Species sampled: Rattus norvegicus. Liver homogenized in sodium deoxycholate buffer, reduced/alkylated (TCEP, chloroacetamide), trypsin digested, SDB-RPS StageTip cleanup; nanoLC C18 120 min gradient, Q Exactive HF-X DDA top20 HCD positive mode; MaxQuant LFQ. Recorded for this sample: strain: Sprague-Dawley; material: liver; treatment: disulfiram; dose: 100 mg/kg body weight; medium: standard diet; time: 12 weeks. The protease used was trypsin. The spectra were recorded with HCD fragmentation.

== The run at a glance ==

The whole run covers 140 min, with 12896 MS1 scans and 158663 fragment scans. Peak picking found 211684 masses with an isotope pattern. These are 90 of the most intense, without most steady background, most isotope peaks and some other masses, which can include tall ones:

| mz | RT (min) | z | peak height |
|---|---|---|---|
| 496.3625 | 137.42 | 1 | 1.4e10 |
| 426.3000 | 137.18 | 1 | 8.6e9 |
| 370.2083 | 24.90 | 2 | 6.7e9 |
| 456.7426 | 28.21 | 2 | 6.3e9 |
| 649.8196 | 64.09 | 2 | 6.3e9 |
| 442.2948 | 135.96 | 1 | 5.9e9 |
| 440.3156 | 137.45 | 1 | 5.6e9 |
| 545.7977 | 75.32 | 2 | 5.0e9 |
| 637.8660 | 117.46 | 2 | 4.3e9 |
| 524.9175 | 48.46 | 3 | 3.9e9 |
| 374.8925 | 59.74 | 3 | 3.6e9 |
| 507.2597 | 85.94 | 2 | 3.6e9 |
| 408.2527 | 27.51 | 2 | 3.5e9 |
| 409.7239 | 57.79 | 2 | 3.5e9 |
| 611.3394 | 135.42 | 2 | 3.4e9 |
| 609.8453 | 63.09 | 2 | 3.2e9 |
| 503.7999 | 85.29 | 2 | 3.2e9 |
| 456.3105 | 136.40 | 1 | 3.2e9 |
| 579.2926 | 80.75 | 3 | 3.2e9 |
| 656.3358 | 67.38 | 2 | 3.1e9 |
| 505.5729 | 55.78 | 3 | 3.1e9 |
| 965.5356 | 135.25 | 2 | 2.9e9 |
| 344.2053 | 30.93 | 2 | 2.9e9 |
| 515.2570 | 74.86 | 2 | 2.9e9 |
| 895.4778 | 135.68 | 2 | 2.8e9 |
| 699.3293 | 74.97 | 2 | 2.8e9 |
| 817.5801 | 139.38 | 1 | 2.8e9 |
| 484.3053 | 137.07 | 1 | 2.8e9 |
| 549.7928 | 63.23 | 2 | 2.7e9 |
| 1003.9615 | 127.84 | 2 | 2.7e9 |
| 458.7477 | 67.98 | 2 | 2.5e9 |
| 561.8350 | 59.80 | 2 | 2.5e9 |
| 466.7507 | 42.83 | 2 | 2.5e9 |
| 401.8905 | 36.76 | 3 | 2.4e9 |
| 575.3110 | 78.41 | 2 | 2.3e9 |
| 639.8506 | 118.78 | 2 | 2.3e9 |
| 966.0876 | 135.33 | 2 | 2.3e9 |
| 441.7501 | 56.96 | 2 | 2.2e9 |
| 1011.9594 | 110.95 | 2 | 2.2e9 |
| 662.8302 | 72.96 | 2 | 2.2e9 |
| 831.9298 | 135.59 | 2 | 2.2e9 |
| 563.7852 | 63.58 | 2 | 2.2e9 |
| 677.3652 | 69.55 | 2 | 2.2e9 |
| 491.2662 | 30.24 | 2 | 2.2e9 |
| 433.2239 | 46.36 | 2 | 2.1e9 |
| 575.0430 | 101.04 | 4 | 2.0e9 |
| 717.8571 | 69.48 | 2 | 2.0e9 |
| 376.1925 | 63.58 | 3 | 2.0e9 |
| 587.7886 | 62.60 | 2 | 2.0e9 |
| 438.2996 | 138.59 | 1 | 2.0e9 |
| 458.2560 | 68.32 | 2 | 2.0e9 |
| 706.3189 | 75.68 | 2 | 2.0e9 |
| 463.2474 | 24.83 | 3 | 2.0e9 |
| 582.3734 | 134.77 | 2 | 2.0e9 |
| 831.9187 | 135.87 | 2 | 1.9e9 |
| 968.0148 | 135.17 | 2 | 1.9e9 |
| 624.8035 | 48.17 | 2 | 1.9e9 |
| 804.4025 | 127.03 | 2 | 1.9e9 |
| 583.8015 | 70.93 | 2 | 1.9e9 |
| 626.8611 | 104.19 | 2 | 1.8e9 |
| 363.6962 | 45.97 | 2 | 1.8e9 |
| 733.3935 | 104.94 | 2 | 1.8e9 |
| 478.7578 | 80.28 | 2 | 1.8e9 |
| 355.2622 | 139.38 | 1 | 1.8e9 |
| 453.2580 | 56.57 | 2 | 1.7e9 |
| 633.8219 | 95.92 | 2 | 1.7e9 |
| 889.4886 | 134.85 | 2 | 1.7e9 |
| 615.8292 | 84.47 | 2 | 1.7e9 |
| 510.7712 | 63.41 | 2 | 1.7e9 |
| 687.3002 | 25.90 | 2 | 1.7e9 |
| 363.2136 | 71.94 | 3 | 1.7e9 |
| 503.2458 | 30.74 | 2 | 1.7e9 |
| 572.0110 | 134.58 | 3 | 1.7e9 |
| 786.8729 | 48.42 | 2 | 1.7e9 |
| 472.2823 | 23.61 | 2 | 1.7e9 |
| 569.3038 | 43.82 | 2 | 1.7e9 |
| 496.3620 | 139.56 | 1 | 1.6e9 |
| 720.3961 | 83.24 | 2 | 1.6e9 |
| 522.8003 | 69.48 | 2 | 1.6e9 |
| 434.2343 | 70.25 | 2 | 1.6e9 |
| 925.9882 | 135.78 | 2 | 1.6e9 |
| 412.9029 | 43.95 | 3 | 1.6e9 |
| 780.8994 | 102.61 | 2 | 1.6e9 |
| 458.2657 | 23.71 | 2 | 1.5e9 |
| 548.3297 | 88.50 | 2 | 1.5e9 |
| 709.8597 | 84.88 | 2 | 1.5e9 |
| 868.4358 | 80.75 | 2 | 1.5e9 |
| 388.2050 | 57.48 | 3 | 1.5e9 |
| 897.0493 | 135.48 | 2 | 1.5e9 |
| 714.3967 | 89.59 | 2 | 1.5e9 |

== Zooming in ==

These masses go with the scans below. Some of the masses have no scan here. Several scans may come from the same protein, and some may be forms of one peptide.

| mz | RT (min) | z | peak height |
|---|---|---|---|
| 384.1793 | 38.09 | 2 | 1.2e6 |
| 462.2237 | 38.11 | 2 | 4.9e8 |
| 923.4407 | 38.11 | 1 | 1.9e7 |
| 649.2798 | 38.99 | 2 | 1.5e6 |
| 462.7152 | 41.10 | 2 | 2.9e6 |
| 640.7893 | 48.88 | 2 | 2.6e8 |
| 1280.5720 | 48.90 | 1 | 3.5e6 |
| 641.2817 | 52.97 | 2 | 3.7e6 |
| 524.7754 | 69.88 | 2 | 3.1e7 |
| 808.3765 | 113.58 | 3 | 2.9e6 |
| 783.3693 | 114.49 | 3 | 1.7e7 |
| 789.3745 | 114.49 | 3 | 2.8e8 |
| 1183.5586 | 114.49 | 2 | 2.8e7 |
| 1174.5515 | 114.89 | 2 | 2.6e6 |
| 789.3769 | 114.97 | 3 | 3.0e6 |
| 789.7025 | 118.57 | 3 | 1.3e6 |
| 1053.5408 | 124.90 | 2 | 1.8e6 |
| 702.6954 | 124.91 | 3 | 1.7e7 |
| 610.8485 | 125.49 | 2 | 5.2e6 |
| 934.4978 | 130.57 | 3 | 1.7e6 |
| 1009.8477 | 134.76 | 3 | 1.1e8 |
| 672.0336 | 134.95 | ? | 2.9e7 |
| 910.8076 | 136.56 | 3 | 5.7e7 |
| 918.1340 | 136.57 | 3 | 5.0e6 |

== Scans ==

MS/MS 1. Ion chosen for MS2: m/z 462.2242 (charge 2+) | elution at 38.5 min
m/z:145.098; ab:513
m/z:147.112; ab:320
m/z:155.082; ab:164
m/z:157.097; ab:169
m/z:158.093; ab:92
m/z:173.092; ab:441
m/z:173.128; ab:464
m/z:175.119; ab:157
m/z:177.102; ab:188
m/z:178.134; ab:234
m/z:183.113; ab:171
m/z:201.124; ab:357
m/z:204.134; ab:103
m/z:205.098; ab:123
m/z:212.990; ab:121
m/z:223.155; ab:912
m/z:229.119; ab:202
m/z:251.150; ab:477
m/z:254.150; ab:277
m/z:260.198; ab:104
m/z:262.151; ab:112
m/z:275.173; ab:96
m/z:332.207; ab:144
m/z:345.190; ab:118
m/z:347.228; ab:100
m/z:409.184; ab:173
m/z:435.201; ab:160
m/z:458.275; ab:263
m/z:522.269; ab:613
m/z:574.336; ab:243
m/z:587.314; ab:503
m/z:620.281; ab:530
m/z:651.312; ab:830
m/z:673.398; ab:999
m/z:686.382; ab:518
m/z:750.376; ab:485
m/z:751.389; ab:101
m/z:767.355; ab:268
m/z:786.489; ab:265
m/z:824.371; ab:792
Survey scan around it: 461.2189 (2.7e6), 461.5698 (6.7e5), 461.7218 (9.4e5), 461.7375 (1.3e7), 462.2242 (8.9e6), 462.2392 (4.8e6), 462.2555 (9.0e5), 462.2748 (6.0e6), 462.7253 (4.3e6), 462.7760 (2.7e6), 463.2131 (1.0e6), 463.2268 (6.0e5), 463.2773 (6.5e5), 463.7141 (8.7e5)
Interpretation: VGFGQC(cam)AGK
Match probability: 0.99
From: Fumarylacetoacetase (Fah, P25093)
Identified fragments:
147.112,y1
157.097,b2
204.134,y2
275.173,y3
435.201,y4
620.281,y6
767.355,y7
824.371,y8

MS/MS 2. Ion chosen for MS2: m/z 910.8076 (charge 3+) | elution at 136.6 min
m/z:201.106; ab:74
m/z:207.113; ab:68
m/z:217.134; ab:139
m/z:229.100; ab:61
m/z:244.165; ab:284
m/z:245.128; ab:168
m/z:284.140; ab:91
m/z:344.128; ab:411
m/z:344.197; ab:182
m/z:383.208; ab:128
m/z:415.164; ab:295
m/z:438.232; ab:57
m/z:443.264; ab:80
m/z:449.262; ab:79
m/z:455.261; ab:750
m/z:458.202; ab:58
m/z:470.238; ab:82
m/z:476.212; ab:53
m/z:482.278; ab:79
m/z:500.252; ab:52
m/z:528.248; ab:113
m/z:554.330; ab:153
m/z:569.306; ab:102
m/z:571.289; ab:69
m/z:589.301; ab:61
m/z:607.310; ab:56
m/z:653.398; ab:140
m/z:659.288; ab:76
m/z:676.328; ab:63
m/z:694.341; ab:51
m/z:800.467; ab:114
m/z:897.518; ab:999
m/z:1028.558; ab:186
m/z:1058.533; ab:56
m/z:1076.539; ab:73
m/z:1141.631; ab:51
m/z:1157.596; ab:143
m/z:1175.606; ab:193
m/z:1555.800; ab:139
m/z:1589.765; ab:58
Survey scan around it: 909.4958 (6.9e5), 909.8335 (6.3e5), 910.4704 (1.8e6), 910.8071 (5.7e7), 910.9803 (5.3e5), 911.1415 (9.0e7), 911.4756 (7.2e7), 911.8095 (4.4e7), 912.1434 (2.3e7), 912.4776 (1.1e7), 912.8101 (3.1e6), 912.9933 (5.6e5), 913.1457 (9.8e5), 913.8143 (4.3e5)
Interpretation: SFGTTISPWVVPMDALMPFVVPNPK
Match probability: 0.99
From: Fumarylacetoacetase (Fah, P25093)
Identified fragments:
201.106,internal PM-CO
207.113,a2
217.134,internal PF-CO
229.100,internal PM
244.165,y2
245.128,internal PF
284.140,internal PW
344.128,internal PMD
344.197,internal PFV
383.208,internal PWV
415.164,internal PMDA
438.232,y4-NH3
443.264,internal PFVV
449.262,y8 2+
455.261,y4
470.238,internal SPWV
476.212,b5-H2O
482.278,internal PWVV
528.248,internal PMDAL
554.330,y5
589.301,b6-H2O
607.310,b6
653.398,y6
659.288,internal PMDALM
676.328,b7-H2O
694.341,b7
800.467,y7
897.518,y8
1028.558,y9
1058.533,b10-H2O
1076.539,b10
1157.596,b11-H2O
1175.606,b11
1555.800,y14
1589.765,b15

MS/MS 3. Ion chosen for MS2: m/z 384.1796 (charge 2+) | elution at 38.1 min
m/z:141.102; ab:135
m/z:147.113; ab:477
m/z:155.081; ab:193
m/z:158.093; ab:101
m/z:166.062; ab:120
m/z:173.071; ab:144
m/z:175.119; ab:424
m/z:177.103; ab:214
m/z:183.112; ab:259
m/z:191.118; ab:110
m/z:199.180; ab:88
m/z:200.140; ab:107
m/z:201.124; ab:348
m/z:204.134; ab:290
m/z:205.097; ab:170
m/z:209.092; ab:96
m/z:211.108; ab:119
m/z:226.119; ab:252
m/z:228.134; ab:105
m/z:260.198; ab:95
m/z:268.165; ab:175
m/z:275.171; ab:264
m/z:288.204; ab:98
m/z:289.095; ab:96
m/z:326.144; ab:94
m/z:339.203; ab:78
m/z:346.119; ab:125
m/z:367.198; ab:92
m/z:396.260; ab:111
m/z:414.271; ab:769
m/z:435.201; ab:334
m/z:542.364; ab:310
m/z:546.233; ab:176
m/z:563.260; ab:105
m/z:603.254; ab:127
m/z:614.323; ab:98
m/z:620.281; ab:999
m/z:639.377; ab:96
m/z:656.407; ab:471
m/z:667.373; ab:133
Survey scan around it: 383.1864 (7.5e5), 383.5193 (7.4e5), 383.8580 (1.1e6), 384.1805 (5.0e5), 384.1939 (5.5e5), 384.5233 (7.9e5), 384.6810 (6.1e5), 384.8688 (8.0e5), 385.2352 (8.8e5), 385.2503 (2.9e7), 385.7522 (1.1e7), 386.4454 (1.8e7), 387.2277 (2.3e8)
Against scan 1, this peptide measures about 156.09 Da lighter. The two peak together, so the shorter may have broken off the longer in the ion source. The peaks in common include that scan's y1, y2, y3, y4 and y6.
Interpretation: FGQC(cam)AGK
Match probability: 0.99
From: Fumarylacetoacetase (Fah, P25093)
Identified fragments:
147.113,y1
177.103,a2
204.134,y2
205.097,b2
275.171,y3
289.095,internal C(cam)AG
346.119,internal GQC(cam)
435.201,y4
546.233,y5-NH3
563.260,y5
603.254,y6-NH3
620.281,y6

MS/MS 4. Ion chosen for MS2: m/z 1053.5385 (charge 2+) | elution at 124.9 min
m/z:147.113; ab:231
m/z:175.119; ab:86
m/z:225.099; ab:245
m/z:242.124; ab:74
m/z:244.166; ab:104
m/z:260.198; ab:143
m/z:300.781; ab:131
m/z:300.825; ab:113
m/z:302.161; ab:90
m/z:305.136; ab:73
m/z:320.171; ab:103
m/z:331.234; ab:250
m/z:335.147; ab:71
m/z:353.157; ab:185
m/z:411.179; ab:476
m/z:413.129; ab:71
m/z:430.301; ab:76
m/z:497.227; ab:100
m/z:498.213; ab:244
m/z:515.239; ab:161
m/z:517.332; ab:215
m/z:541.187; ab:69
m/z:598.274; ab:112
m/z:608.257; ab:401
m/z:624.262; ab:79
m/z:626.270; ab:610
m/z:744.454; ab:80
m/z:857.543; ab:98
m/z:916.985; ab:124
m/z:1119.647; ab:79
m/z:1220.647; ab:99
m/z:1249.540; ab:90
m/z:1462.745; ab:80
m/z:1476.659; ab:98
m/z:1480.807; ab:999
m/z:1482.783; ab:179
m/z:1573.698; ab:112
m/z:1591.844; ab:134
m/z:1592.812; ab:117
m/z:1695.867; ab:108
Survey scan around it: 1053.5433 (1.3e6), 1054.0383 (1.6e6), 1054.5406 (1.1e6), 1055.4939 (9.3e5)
Interpretation: LC(cam)HSQPYTFDINLSVALK
Match probability: 0.99
From: Fumarylacetoacetase (Fah, P25093)
Identified fragments:
147.113,y1
225.099,internal HS
260.198,y2
331.234,y3
335.147,internal HSQ-H2O
353.157,internal HSQ
411.179,b3
430.301,y4
498.213,b4
517.332,y5
598.274,a5
608.257,b5-H2O
624.262,internal PYTFD
626.270,b5
744.454,y7
857.543,y8
916.985,y16 2+
1119.647,y10
1249.540,b10
1476.659,b12
1480.807,y13
1591.844,y14-NH3
1695.867,y15

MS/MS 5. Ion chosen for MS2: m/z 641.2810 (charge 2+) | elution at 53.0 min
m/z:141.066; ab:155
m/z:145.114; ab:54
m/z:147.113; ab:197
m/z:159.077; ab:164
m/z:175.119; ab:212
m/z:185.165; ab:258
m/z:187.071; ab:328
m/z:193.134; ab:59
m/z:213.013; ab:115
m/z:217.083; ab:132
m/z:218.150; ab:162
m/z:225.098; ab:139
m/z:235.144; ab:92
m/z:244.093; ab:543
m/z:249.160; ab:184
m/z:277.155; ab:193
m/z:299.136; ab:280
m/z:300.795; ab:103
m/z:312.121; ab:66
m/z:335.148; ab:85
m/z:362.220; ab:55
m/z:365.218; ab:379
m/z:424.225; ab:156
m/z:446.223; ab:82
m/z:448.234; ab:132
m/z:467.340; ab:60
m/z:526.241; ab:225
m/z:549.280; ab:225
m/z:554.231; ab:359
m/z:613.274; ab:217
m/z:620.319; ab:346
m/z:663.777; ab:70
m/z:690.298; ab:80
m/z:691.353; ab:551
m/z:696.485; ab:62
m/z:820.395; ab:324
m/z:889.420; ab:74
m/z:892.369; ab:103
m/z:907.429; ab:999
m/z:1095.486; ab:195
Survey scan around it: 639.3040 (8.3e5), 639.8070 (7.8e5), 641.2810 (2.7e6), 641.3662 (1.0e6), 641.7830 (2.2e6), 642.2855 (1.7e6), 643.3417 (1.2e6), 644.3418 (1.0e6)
Interpretation: GEGMSQ(deam)AATIC(cam)R
Match probability: 0.99
From: Fumarylacetoacetase (Fah, P25093)
Identified fragments:
159.077,a2
175.119,y1
187.071,b2
217.083,internal SQ(deam)
244.093,b3
335.148,y2
448.234,y3
549.280,y4
620.319,y5
691.353,y6
820.395,y7
889.420,y8-H2O
907.429,y8
1095.486,y10

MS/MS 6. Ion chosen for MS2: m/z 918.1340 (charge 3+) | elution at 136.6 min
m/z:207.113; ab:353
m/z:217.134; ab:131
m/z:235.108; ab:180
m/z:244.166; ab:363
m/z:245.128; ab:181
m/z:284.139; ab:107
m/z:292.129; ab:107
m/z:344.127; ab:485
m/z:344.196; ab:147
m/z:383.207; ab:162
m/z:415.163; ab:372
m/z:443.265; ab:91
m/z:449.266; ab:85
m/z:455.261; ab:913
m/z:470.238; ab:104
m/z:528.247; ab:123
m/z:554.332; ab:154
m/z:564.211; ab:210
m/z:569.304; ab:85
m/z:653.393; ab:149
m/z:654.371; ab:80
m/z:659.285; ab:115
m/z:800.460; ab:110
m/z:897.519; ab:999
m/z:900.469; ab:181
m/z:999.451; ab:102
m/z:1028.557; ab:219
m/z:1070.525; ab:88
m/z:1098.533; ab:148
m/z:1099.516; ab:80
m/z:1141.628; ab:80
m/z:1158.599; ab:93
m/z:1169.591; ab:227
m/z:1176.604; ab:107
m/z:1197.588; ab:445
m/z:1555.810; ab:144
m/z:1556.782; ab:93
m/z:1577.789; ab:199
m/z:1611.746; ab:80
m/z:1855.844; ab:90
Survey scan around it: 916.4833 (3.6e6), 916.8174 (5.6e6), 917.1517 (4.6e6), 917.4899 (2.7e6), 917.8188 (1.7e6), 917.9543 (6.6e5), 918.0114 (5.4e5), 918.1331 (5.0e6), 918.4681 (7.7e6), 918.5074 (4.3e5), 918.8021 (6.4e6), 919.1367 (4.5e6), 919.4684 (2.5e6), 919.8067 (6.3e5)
Interpretation: unidentified

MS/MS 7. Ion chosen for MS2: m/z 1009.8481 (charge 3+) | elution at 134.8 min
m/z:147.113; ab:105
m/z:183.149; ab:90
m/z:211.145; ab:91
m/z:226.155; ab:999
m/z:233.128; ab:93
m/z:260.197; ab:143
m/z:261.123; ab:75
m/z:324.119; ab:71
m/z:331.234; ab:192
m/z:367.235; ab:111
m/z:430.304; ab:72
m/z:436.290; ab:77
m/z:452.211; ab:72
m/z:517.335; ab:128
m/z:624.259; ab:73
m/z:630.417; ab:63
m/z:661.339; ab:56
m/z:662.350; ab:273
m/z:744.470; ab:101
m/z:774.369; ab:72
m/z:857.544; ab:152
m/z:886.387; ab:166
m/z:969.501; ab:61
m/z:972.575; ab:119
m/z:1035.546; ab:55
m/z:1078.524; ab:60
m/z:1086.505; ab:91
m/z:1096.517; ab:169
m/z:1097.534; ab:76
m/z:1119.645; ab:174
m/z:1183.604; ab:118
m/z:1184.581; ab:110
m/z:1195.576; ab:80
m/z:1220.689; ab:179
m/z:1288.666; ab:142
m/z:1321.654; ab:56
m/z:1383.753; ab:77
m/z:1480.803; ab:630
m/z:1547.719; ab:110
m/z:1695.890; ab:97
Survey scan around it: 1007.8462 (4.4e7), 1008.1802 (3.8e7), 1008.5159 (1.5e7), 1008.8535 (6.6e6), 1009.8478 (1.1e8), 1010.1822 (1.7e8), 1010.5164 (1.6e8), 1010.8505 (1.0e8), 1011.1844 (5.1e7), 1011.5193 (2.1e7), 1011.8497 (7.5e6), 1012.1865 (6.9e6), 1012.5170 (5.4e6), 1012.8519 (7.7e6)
Compared with scan 4, the neutral mass is about 921.46 Da heavier. Shared peaks include that scan's y3, y4, y5, y7, y8, y10, y13 and y15. Shifted by that mass: that scan's b5 to 1547.719 (b13 here).
Interpretation: (pyro)-QDPKPLPYLC(cam)HSQPYTFDINLSVALK
Match probability: 0.99
From: Fumarylacetoacetase (Fah, P25093)
Identified fragments:
147.113,y1
183.149,internal PL-CO
211.145,internal PL
226.155,internal PK
233.128,internal PY-CO
260.197,y2
261.123,internal PY
324.119,b3
331.234,y3
430.304,y4
436.290,internal PKPL
452.211,b4
517.335,y5
630.417,y6
662.350,b6
744.470,y7
774.369,b13 2+
857.544,y8
972.575,y9
1035.546,b9
1119.645,y10
1183.604,y20 2+
1195.576,b10
1220.689,y11
1288.666,y22 2+
1383.753,y12
1480.803,y13
1547.719,b13
1695.890,y15

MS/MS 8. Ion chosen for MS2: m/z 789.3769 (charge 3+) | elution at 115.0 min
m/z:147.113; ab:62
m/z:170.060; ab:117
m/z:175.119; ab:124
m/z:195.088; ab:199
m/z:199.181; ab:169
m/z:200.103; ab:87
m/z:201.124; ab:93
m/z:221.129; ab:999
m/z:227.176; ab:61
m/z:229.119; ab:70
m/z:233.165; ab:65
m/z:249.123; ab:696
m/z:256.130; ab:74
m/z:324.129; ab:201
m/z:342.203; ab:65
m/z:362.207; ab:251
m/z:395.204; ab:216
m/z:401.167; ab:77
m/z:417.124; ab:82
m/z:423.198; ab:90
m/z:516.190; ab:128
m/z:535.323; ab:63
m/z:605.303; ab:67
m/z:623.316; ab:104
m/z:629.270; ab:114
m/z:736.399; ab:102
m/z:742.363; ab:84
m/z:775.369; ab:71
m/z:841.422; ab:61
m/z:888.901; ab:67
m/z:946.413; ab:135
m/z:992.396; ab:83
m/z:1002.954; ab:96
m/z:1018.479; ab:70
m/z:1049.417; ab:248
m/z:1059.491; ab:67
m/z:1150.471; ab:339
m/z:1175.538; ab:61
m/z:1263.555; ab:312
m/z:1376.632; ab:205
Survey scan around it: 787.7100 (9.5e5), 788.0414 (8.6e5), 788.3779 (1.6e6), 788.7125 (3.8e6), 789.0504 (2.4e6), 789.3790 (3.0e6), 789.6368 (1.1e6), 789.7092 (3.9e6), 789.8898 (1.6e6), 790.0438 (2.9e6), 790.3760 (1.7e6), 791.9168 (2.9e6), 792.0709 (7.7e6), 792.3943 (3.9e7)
Interpretation: TFLLDGDEVIITGHC(cam)QGDGYR
Match probability: 0.99
From: Fumarylacetoacetase (Fah, P25093)
Identified fragments:
175.119,y1
195.088,internal GH
199.181,internal LL-CO
201.124,internal LD-CO
221.129,a2
227.176,internal LL
229.119,internal LD
249.123,b2
342.203,internal LLD
362.207,b3
395.204,y3
401.167,internal LDGD
417.124,internal DGDE
888.901,y16 2+
946.413,y17 2+
992.396,y8
1002.954,y18 2+
1049.417,y9
1059.491,y19 2+
1150.471,y10
1263.555,y11
1376.632,y12

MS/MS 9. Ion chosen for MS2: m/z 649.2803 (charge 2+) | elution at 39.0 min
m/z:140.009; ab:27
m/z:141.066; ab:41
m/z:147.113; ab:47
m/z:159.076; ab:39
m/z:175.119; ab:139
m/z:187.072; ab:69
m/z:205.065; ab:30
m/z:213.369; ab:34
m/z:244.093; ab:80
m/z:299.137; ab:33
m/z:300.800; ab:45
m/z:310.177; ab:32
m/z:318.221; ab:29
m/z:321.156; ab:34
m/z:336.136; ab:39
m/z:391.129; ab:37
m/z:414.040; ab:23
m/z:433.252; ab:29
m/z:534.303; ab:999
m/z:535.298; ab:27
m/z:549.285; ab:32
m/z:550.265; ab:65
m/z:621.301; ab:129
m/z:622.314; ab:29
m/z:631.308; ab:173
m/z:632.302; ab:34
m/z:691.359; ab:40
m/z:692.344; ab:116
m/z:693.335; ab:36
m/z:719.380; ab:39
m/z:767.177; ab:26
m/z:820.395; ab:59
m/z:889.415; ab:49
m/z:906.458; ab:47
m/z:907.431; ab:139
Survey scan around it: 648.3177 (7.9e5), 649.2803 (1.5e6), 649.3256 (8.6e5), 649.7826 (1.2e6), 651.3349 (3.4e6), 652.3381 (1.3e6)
Compared with scan 5, this peptide measures about 16.00 Da heavier. Shared peaks include that scan's b2, b3, y1, y4, y6, y7 and y8.
Interpretation: GEGM(ox)SQ(deam)AATIC(cam)R
Match probability: 0.80
Also possible: another sequence or form [0.20]
From: Fumarylacetoacetase (Fah, P25093), if the peptide is right
Identified fragments:
159.076,a2
175.119,y1
187.072,b2
244.093,b3
391.129,b4
549.285,y4
691.359,y6
820.395,y7
889.415,y8-H2O
907.431,y8

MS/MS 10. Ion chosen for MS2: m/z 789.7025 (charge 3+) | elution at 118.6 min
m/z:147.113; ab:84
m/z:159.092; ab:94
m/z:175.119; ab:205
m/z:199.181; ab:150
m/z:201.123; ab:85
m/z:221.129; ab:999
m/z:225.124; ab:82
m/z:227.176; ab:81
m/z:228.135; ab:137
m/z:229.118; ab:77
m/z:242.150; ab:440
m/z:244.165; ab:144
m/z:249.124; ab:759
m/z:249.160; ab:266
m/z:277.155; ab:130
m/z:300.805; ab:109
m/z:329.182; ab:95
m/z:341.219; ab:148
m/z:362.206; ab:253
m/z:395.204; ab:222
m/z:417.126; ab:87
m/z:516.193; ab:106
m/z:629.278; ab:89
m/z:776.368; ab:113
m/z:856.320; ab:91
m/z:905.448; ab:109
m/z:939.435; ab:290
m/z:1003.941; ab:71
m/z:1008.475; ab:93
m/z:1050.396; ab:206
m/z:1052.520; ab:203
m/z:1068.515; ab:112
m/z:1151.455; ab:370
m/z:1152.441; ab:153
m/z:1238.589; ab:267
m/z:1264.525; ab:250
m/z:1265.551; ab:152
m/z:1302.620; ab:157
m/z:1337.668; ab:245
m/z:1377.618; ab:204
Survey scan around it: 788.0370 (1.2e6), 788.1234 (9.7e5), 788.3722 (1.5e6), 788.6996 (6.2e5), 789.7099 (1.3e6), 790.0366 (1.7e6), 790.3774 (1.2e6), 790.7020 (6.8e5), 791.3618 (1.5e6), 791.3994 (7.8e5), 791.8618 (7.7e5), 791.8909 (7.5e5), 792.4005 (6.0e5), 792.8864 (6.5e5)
Relative to scan 8, this peptide measures about 0.98 Da heavier. Recurring here: that scan's b2, b3, y1 and y3. Moved by the same mass: that scan's y9 to 1050.396, y10 to 1151.455, y11 to 1264.525, y12 to 1377.618.
Interpretation: TFLLDGDEVIITGHC(cam)Q(deam)GDGYR
Match probability: 0.85
Also possible: another sequence or form [0.15]
From: Fumarylacetoacetase (Fah, P25093)
Identified fragments:
175.119,y1
199.181,internal LL-CO
201.123,internal LD-CO
221.129,a2
227.176,internal LL
229.118,internal LD
249.124,b2
362.206,b3
395.204,y3
417.126,internal DGDE
856.320,y7
1050.396,y9
1151.455,y10
1264.525,y11
1377.618,y12

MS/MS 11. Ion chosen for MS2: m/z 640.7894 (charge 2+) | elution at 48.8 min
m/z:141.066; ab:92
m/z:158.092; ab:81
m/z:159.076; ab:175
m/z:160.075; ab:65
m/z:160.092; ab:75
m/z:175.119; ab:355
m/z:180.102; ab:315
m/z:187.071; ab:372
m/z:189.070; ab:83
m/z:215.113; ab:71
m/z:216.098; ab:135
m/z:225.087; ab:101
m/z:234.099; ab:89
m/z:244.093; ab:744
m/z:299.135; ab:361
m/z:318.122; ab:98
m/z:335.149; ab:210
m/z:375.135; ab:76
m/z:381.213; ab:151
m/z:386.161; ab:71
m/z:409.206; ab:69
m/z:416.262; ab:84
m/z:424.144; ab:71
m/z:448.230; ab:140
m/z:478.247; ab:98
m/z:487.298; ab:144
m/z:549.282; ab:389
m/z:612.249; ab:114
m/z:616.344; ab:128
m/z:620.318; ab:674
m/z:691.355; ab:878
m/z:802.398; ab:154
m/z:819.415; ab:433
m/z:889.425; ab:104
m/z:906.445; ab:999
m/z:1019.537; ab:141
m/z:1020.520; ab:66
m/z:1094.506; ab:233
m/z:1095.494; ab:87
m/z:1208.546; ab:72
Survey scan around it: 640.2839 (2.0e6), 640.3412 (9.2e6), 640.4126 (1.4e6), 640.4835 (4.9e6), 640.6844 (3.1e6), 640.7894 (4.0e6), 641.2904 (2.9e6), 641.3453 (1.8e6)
Against scan 5, the neutral mass is about 0.98 Da lighter. The peaks in common include scan 5's b2, b3, y1, y2, y3, y4, y5 and y6. Shifted by that mass: scan 5's y7 to 819.415, y8 to 906.445, y10 to 1094.506.
Interpretation: GEGMSQAATIC(cam)R
Match probability: 0.99
From: Fumarylacetoacetase (Fah, P25093)
Identified fragments:
158.092,y1-NH3
159.076,a2
175.119,y1
187.071,b2
189.070,internal GM
216.098,a3
244.093,b3
318.122,y2-NH3
335.149,y2
375.135,b4
448.230,y3
549.282,y4
620.318,y5
691.355,y6
819.415,y7
889.425,y8-NH3
906.445,y8
1094.506,y10

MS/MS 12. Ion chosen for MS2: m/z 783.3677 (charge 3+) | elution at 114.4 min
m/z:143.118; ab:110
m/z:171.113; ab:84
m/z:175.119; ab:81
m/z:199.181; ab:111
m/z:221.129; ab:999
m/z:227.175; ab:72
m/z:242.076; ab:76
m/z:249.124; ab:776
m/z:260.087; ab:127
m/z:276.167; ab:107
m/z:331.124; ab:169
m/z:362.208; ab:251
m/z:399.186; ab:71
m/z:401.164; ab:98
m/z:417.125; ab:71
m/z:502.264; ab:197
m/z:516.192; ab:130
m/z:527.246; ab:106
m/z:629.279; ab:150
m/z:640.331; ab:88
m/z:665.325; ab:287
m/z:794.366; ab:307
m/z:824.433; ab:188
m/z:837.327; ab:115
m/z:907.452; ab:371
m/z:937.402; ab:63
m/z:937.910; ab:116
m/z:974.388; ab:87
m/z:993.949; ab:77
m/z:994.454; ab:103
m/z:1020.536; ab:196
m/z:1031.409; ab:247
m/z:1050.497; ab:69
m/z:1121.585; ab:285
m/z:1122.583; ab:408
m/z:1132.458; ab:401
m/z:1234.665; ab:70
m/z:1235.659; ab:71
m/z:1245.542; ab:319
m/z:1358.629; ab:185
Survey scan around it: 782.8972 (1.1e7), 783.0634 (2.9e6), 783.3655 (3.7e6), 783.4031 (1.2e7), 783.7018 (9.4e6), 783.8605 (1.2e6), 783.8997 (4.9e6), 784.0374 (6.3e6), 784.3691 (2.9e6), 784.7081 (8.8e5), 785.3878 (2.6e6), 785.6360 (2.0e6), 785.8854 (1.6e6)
Relative to scan 8, the neutral mass is about 18.03 Da lighter. Recurring here: that scan's b2, b3 and y1. Moved by the same mass: that scan's y8 to 974.388, y9 to 1031.409, y10 to 1132.458, y11 to 1245.542, y12 to 1358.629.
Interpretation: TFLLDGDEVIITGHC(cam)QGD(-h2o)GYR
Match probability: 0.80
Also possible: another sequence or form [0.20]
From: Fumarylacetoacetase (Fah, P25093), if the peptide is right
Identified fragments:
175.119,y1
199.181,internal LL-CO
221.129,a2
227.175,internal LL
249.124,b2
362.208,b3
401.164,internal LDGD
417.125,internal DGDE
837.327,y7
937.402,y17 2+
937.910,y17 2+ isotope
974.388,y8
993.949,y18 2+
994.454,y18 2+ isotope
1031.409,y9
1050.497,y19 2+
1132.458,y10
1245.542,y11
1358.629,y12

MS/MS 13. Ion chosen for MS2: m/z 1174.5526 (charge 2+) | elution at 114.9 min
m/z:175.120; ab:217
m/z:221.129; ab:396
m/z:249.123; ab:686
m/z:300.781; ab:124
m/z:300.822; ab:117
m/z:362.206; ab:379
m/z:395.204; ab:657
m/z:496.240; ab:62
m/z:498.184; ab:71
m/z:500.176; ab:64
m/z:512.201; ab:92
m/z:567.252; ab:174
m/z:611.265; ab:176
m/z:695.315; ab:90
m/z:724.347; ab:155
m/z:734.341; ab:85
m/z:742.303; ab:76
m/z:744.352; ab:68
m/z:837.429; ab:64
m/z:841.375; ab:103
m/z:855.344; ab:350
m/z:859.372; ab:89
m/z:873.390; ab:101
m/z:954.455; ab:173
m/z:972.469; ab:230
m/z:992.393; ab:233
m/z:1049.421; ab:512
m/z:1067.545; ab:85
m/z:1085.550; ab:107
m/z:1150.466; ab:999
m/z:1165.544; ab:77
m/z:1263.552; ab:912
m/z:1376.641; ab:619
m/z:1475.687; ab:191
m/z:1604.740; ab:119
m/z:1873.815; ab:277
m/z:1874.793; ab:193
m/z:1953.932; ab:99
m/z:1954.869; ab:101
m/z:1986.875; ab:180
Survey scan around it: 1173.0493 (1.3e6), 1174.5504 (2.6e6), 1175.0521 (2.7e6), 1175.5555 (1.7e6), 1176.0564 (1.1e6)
Interpretation: TFLLD(-h2o)GDEVIITGHC(cam)QGDGYR
Match probability: 0.45
Also possible: TFLLDGD(-h2o)EVIITGHC(cam)QGDGYR [0.45]
From: Fumarylacetoacetase (Fah, P25093)
Identified fragments for the leading candidate:
175.120,y1
221.129,a2
249.123,b2
362.206,b3
395.204,y3
567.252,y5
695.315,y6
744.352,b7
855.344,y7
873.390,b8
954.455,b9-H2O
972.469,b9
992.393,y8
1049.421,y9
1067.545,b10-H2O
1085.550,b10
1150.466,y10
1165.544,p-H2O 2+
1263.552,y11
1376.641,y12
1475.687,y13
1604.740,y14
1873.815,y17
1953.932,b18
1986.875,y18

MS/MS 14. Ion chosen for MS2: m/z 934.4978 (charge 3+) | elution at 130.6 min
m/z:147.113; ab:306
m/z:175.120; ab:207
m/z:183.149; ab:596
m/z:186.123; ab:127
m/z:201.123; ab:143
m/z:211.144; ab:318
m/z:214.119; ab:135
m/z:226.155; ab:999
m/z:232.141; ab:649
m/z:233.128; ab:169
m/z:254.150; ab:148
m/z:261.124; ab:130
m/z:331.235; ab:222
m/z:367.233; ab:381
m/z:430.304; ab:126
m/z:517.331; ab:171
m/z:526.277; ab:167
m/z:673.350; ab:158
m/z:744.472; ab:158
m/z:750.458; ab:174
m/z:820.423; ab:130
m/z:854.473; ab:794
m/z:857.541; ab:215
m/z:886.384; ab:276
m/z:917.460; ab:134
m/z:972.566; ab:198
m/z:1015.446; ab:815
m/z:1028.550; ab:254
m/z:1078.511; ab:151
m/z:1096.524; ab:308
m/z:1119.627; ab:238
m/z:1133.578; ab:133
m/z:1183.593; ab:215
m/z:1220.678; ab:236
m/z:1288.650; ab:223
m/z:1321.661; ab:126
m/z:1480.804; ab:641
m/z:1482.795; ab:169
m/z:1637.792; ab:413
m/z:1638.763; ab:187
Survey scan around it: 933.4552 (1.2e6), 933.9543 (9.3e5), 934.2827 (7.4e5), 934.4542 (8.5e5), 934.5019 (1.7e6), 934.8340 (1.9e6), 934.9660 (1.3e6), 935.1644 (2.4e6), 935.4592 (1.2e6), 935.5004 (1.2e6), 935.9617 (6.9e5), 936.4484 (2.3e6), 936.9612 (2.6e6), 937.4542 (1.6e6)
Compared with scan 4, the neutral mass is about 695.41 Da heavier. Shared peaks include scan 4's y1, y3, y4, y5, y8, y10 and y13. Shifted by that mass: scan 4's b5 to 1321.661 (b11 here).
Interpretation: PKPLPYLC(cam)HSQPYTFDINLSVALK
Match probability: 0.99
From: Fumarylacetoacetase (Fah, P25093)
Identified fragments:
147.113,y1
226.155,b2
331.235,y3
430.304,y4
517.331,y5
744.472,y7
857.541,y8
972.566,y9
1119.627,y10
1183.593,y20 2+
1220.678,y11
1288.650,y22 2+
1321.661,b11
1480.804,y13

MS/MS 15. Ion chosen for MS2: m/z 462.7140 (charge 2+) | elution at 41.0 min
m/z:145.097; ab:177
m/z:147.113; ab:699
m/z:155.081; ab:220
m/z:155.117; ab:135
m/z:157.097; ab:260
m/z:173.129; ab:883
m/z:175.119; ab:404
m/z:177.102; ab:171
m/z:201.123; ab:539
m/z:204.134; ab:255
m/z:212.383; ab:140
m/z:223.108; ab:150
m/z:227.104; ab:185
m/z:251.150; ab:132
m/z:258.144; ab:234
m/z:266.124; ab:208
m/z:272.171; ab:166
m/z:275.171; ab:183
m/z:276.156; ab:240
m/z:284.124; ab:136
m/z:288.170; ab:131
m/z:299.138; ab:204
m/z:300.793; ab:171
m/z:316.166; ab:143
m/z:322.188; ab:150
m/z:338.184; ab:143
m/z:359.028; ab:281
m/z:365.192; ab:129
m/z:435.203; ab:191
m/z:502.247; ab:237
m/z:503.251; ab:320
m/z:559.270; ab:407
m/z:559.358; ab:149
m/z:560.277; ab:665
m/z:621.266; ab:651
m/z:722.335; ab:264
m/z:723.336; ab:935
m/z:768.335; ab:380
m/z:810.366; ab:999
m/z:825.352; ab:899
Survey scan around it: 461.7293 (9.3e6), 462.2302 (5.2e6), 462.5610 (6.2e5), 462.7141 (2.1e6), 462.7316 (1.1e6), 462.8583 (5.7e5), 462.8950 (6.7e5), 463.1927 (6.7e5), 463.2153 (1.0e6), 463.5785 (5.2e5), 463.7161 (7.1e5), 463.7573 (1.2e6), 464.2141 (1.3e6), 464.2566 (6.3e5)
Compared with scan 1, the neutral mass is about 0.98 Da heavier. Recurring here: that scan's b2, y1, y2, y3 and y4. Moved by the same mass: scan 1's y6 to 621.266, y7 to 768.335, y8 to 825.352.
Interpretation: VGFGQ(deam)C(cam)AGK
Match probability: 0.98
From: Fumarylacetoacetase (Fah, P25093)
Identified fragments:
147.113,y1
157.097,b2
204.134,y2
258.144,y3-NH3
275.171,y3
435.203,y4
621.266,y6
768.335,y7
825.352,y8

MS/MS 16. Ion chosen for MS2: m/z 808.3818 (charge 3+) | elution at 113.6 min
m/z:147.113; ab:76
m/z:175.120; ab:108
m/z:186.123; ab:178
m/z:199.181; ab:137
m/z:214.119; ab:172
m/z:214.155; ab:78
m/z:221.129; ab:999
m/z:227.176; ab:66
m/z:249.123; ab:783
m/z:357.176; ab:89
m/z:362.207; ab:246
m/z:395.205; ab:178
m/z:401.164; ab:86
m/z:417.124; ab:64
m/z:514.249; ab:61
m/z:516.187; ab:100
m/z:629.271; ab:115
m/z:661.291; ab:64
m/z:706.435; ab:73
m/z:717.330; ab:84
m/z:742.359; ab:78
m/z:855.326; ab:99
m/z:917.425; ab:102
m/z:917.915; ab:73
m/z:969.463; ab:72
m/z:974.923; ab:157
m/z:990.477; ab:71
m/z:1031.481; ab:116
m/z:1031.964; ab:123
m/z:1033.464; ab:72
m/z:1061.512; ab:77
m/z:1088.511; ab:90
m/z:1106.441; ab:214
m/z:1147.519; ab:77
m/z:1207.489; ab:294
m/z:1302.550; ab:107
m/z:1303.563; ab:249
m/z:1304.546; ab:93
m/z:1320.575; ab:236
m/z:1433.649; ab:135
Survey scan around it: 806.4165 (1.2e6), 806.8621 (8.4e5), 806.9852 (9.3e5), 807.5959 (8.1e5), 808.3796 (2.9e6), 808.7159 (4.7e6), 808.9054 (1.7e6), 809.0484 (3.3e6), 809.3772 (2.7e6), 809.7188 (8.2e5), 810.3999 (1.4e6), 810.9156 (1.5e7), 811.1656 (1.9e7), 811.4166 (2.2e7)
Against scan 8, this peptide measures about 57.01 Da heavier. Shared peaks include scan 8's b2, b3, y1 and y3. Moved by the same mass, divided by the ion's charge: scan 8's y9 to 1106.441, y10 to 1207.489, y11 to 1320.575, y12 to 1433.649, y16 2+ to 917.425.
Interpretation: TFLLDGDEVIITGH(cam)C(cam)QGDGYR
Match probability: 0.65
Also possible: another sequence or form [0.35]
From: Fumarylacetoacetase (Fah, P25093), if the peptide is right
Identified fragments:
175.120,y1
199.181,internal LL-CO
221.129,a2
227.176,internal LL
249.123,b2
362.207,b3
395.205,y3
401.164,internal LDGD
417.124,internal DGDE
717.330,y12 2+
917.425,y16 2+
974.923,y17 2+
990.477,b9
1031.481,y18 2+
1106.441,y9
1207.489,y10
1302.550,y11-H2O
1303.563,y11-NH3
1320.575,y11
1433.649,y12

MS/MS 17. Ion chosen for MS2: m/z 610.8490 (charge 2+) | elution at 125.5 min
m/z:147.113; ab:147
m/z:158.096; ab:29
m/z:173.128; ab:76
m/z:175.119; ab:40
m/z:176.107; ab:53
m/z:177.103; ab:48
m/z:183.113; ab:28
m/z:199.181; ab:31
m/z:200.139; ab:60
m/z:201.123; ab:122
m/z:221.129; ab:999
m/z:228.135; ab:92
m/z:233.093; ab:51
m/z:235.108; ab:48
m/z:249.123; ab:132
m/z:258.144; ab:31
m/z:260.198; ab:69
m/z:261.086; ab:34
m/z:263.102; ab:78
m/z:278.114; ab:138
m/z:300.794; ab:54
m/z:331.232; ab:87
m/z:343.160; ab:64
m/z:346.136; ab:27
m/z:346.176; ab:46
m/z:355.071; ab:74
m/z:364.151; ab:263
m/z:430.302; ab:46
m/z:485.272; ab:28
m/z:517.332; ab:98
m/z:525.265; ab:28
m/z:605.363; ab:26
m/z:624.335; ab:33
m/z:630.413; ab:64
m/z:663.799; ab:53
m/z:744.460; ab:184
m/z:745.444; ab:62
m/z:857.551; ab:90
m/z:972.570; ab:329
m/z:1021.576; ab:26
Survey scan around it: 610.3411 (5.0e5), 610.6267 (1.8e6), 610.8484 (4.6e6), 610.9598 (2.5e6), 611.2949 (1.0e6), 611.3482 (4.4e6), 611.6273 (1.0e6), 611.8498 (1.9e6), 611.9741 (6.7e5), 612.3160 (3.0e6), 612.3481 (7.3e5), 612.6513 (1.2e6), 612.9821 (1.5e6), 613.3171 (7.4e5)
Against scan 4, this peptide measures about 885.38 Da lighter. Recurring here: that scan's y1, y2, y3, y4, y5, y7 and y8. Shifted by that mass: that scan's b10 to 364.151 (b3 here).
Interpretation: TFDINLSVALK
Match probability: 0.99
From: Fumarylacetoacetase (Fah, P25093)
Identified fragments:
147.113,y1
173.128,internal LS-CO
183.113,internal LS-H2O
200.139,internal IN-CO
201.123,internal LS
221.129,a2
228.135,internal IN
235.108,internal FD-CO
249.123,b2
258.144,internal SVA
260.198,y2
263.102,internal FD
331.232,y3
343.160,internal DIN
346.136,b3-H2O
364.151,b3
430.302,y4
517.332,y5
630.413,y6
744.460,y7
857.551,y8
972.570,y9

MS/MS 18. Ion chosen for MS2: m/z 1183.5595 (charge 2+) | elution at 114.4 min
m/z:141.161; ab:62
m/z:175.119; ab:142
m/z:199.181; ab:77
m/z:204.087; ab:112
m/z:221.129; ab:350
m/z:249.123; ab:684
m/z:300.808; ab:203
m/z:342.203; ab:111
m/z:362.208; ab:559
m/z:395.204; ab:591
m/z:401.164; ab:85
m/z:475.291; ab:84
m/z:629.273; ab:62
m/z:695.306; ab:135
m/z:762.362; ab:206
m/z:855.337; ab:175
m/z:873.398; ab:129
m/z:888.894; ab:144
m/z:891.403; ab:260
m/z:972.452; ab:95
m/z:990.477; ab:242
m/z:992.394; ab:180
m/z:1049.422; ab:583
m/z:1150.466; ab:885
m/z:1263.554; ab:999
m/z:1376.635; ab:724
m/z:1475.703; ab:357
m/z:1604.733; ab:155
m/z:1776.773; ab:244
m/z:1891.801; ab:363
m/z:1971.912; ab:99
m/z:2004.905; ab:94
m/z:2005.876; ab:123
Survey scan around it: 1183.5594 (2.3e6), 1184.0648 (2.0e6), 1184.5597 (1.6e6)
Same neutral mass as scan 8, in a different charge state. Shared peaks include that scan's y1, y3, y8, y9, y10, y11, y12 and y16 2+.
Interpretation: TFLLDGDEVIITGHC(cam)QGDGYR
Match probability: 0.99
From: Fumarylacetoacetase (Fah, P25093)
Identified fragments:
175.119,y1
221.129,a2
249.123,b2
342.203,internal LLD
362.208,b3
395.204,y3
401.164,internal LDGD
475.291,b4
695.306,y6
762.362,b7
855.337,y7
873.398,b8-H2O
888.894,y16 2+
891.403,b8
972.452,b9-H2O
990.477,b9
992.394,y8
1049.422,y9
1150.466,y10
1263.554,y11
1376.635,y12
1475.703,y13
1604.733,y14
1776.773,y16
1891.801,y17
1971.912,b18
2004.905,y18

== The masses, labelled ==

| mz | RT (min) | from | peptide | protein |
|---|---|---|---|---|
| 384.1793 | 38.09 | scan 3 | FGQC(cam)AGK | Fah |
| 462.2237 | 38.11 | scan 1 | VGFGQC(cam)AGK | Fah |
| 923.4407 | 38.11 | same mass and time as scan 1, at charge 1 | VGFGQC(cam)AGK | Fah |
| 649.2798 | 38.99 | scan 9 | GEGM(ox)SQ(deam)AATIC(cam)R (uncertain) | Fah, if the peptide is right |
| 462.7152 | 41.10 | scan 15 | VGFGQ(deam)C(cam)AGK | Fah |
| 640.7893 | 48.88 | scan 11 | GEGMSQAATIC(cam)R | Fah |
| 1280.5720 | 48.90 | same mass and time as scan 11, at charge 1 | GEGMSQAATIC(cam)R | Fah |
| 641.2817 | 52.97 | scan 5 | GEGMSQ(deam)AATIC(cam)R | Fah |
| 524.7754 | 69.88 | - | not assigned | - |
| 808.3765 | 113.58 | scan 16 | TFLLDGDEVIITGH(cam)C(cam)QGDGYR (uncertain) | Fah, if the peptide is right |
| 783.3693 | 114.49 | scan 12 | TFLLDGDEVIITGHC(cam)QGD(-h2o)GYR (uncertain) | Fah, if the peptide is right |
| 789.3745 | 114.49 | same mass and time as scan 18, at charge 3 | TFLLDGDEVIITGHC(cam)QGDGYR | Fah |
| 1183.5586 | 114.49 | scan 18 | TFLLDGDEVIITGHC(cam)QGDGYR | Fah |
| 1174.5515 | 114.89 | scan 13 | TFLLD(-h2o)GDEVIITGHC(cam)QGDGYR (site uncertain) | Fah |
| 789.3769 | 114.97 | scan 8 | TFLLDGDEVIITGHC(cam)QGDGYR | Fah |
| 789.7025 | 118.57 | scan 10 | TFLLDGDEVIITGHC(cam)Q(deam)GDGYR | Fah |
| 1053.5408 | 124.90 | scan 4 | LC(cam)HSQPYTFDINLSVALK | Fah |
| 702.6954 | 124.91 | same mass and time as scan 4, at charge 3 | LC(cam)HSQPYTFDINLSVALK | Fah |
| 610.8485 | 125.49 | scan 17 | TFDINLSVALK | Fah |
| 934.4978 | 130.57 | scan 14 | PKPLPYLC(cam)HSQPYTFDINLSVALK | Fah |
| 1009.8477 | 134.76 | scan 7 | (pyro)-QDPKPLPYLC(cam)HSQPYTFDINLSVALK | Fah |
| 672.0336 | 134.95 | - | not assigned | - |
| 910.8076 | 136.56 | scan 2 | SFGTTISPWVVPMDALMPFVVPNPK | Fah |
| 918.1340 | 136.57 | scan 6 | not assigned | - |

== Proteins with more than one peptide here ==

- Scans 1, 2, 3, 4, 5, 7, 8, 10, 11, 13, 14, 15, 17 and 18: 9 peptides of Fumarylacetoacetase (Fah, P25093). These scans cover residues 254-316 and 382-411 of its 419 residues. Scans 9, 12 and 16 may belong here too.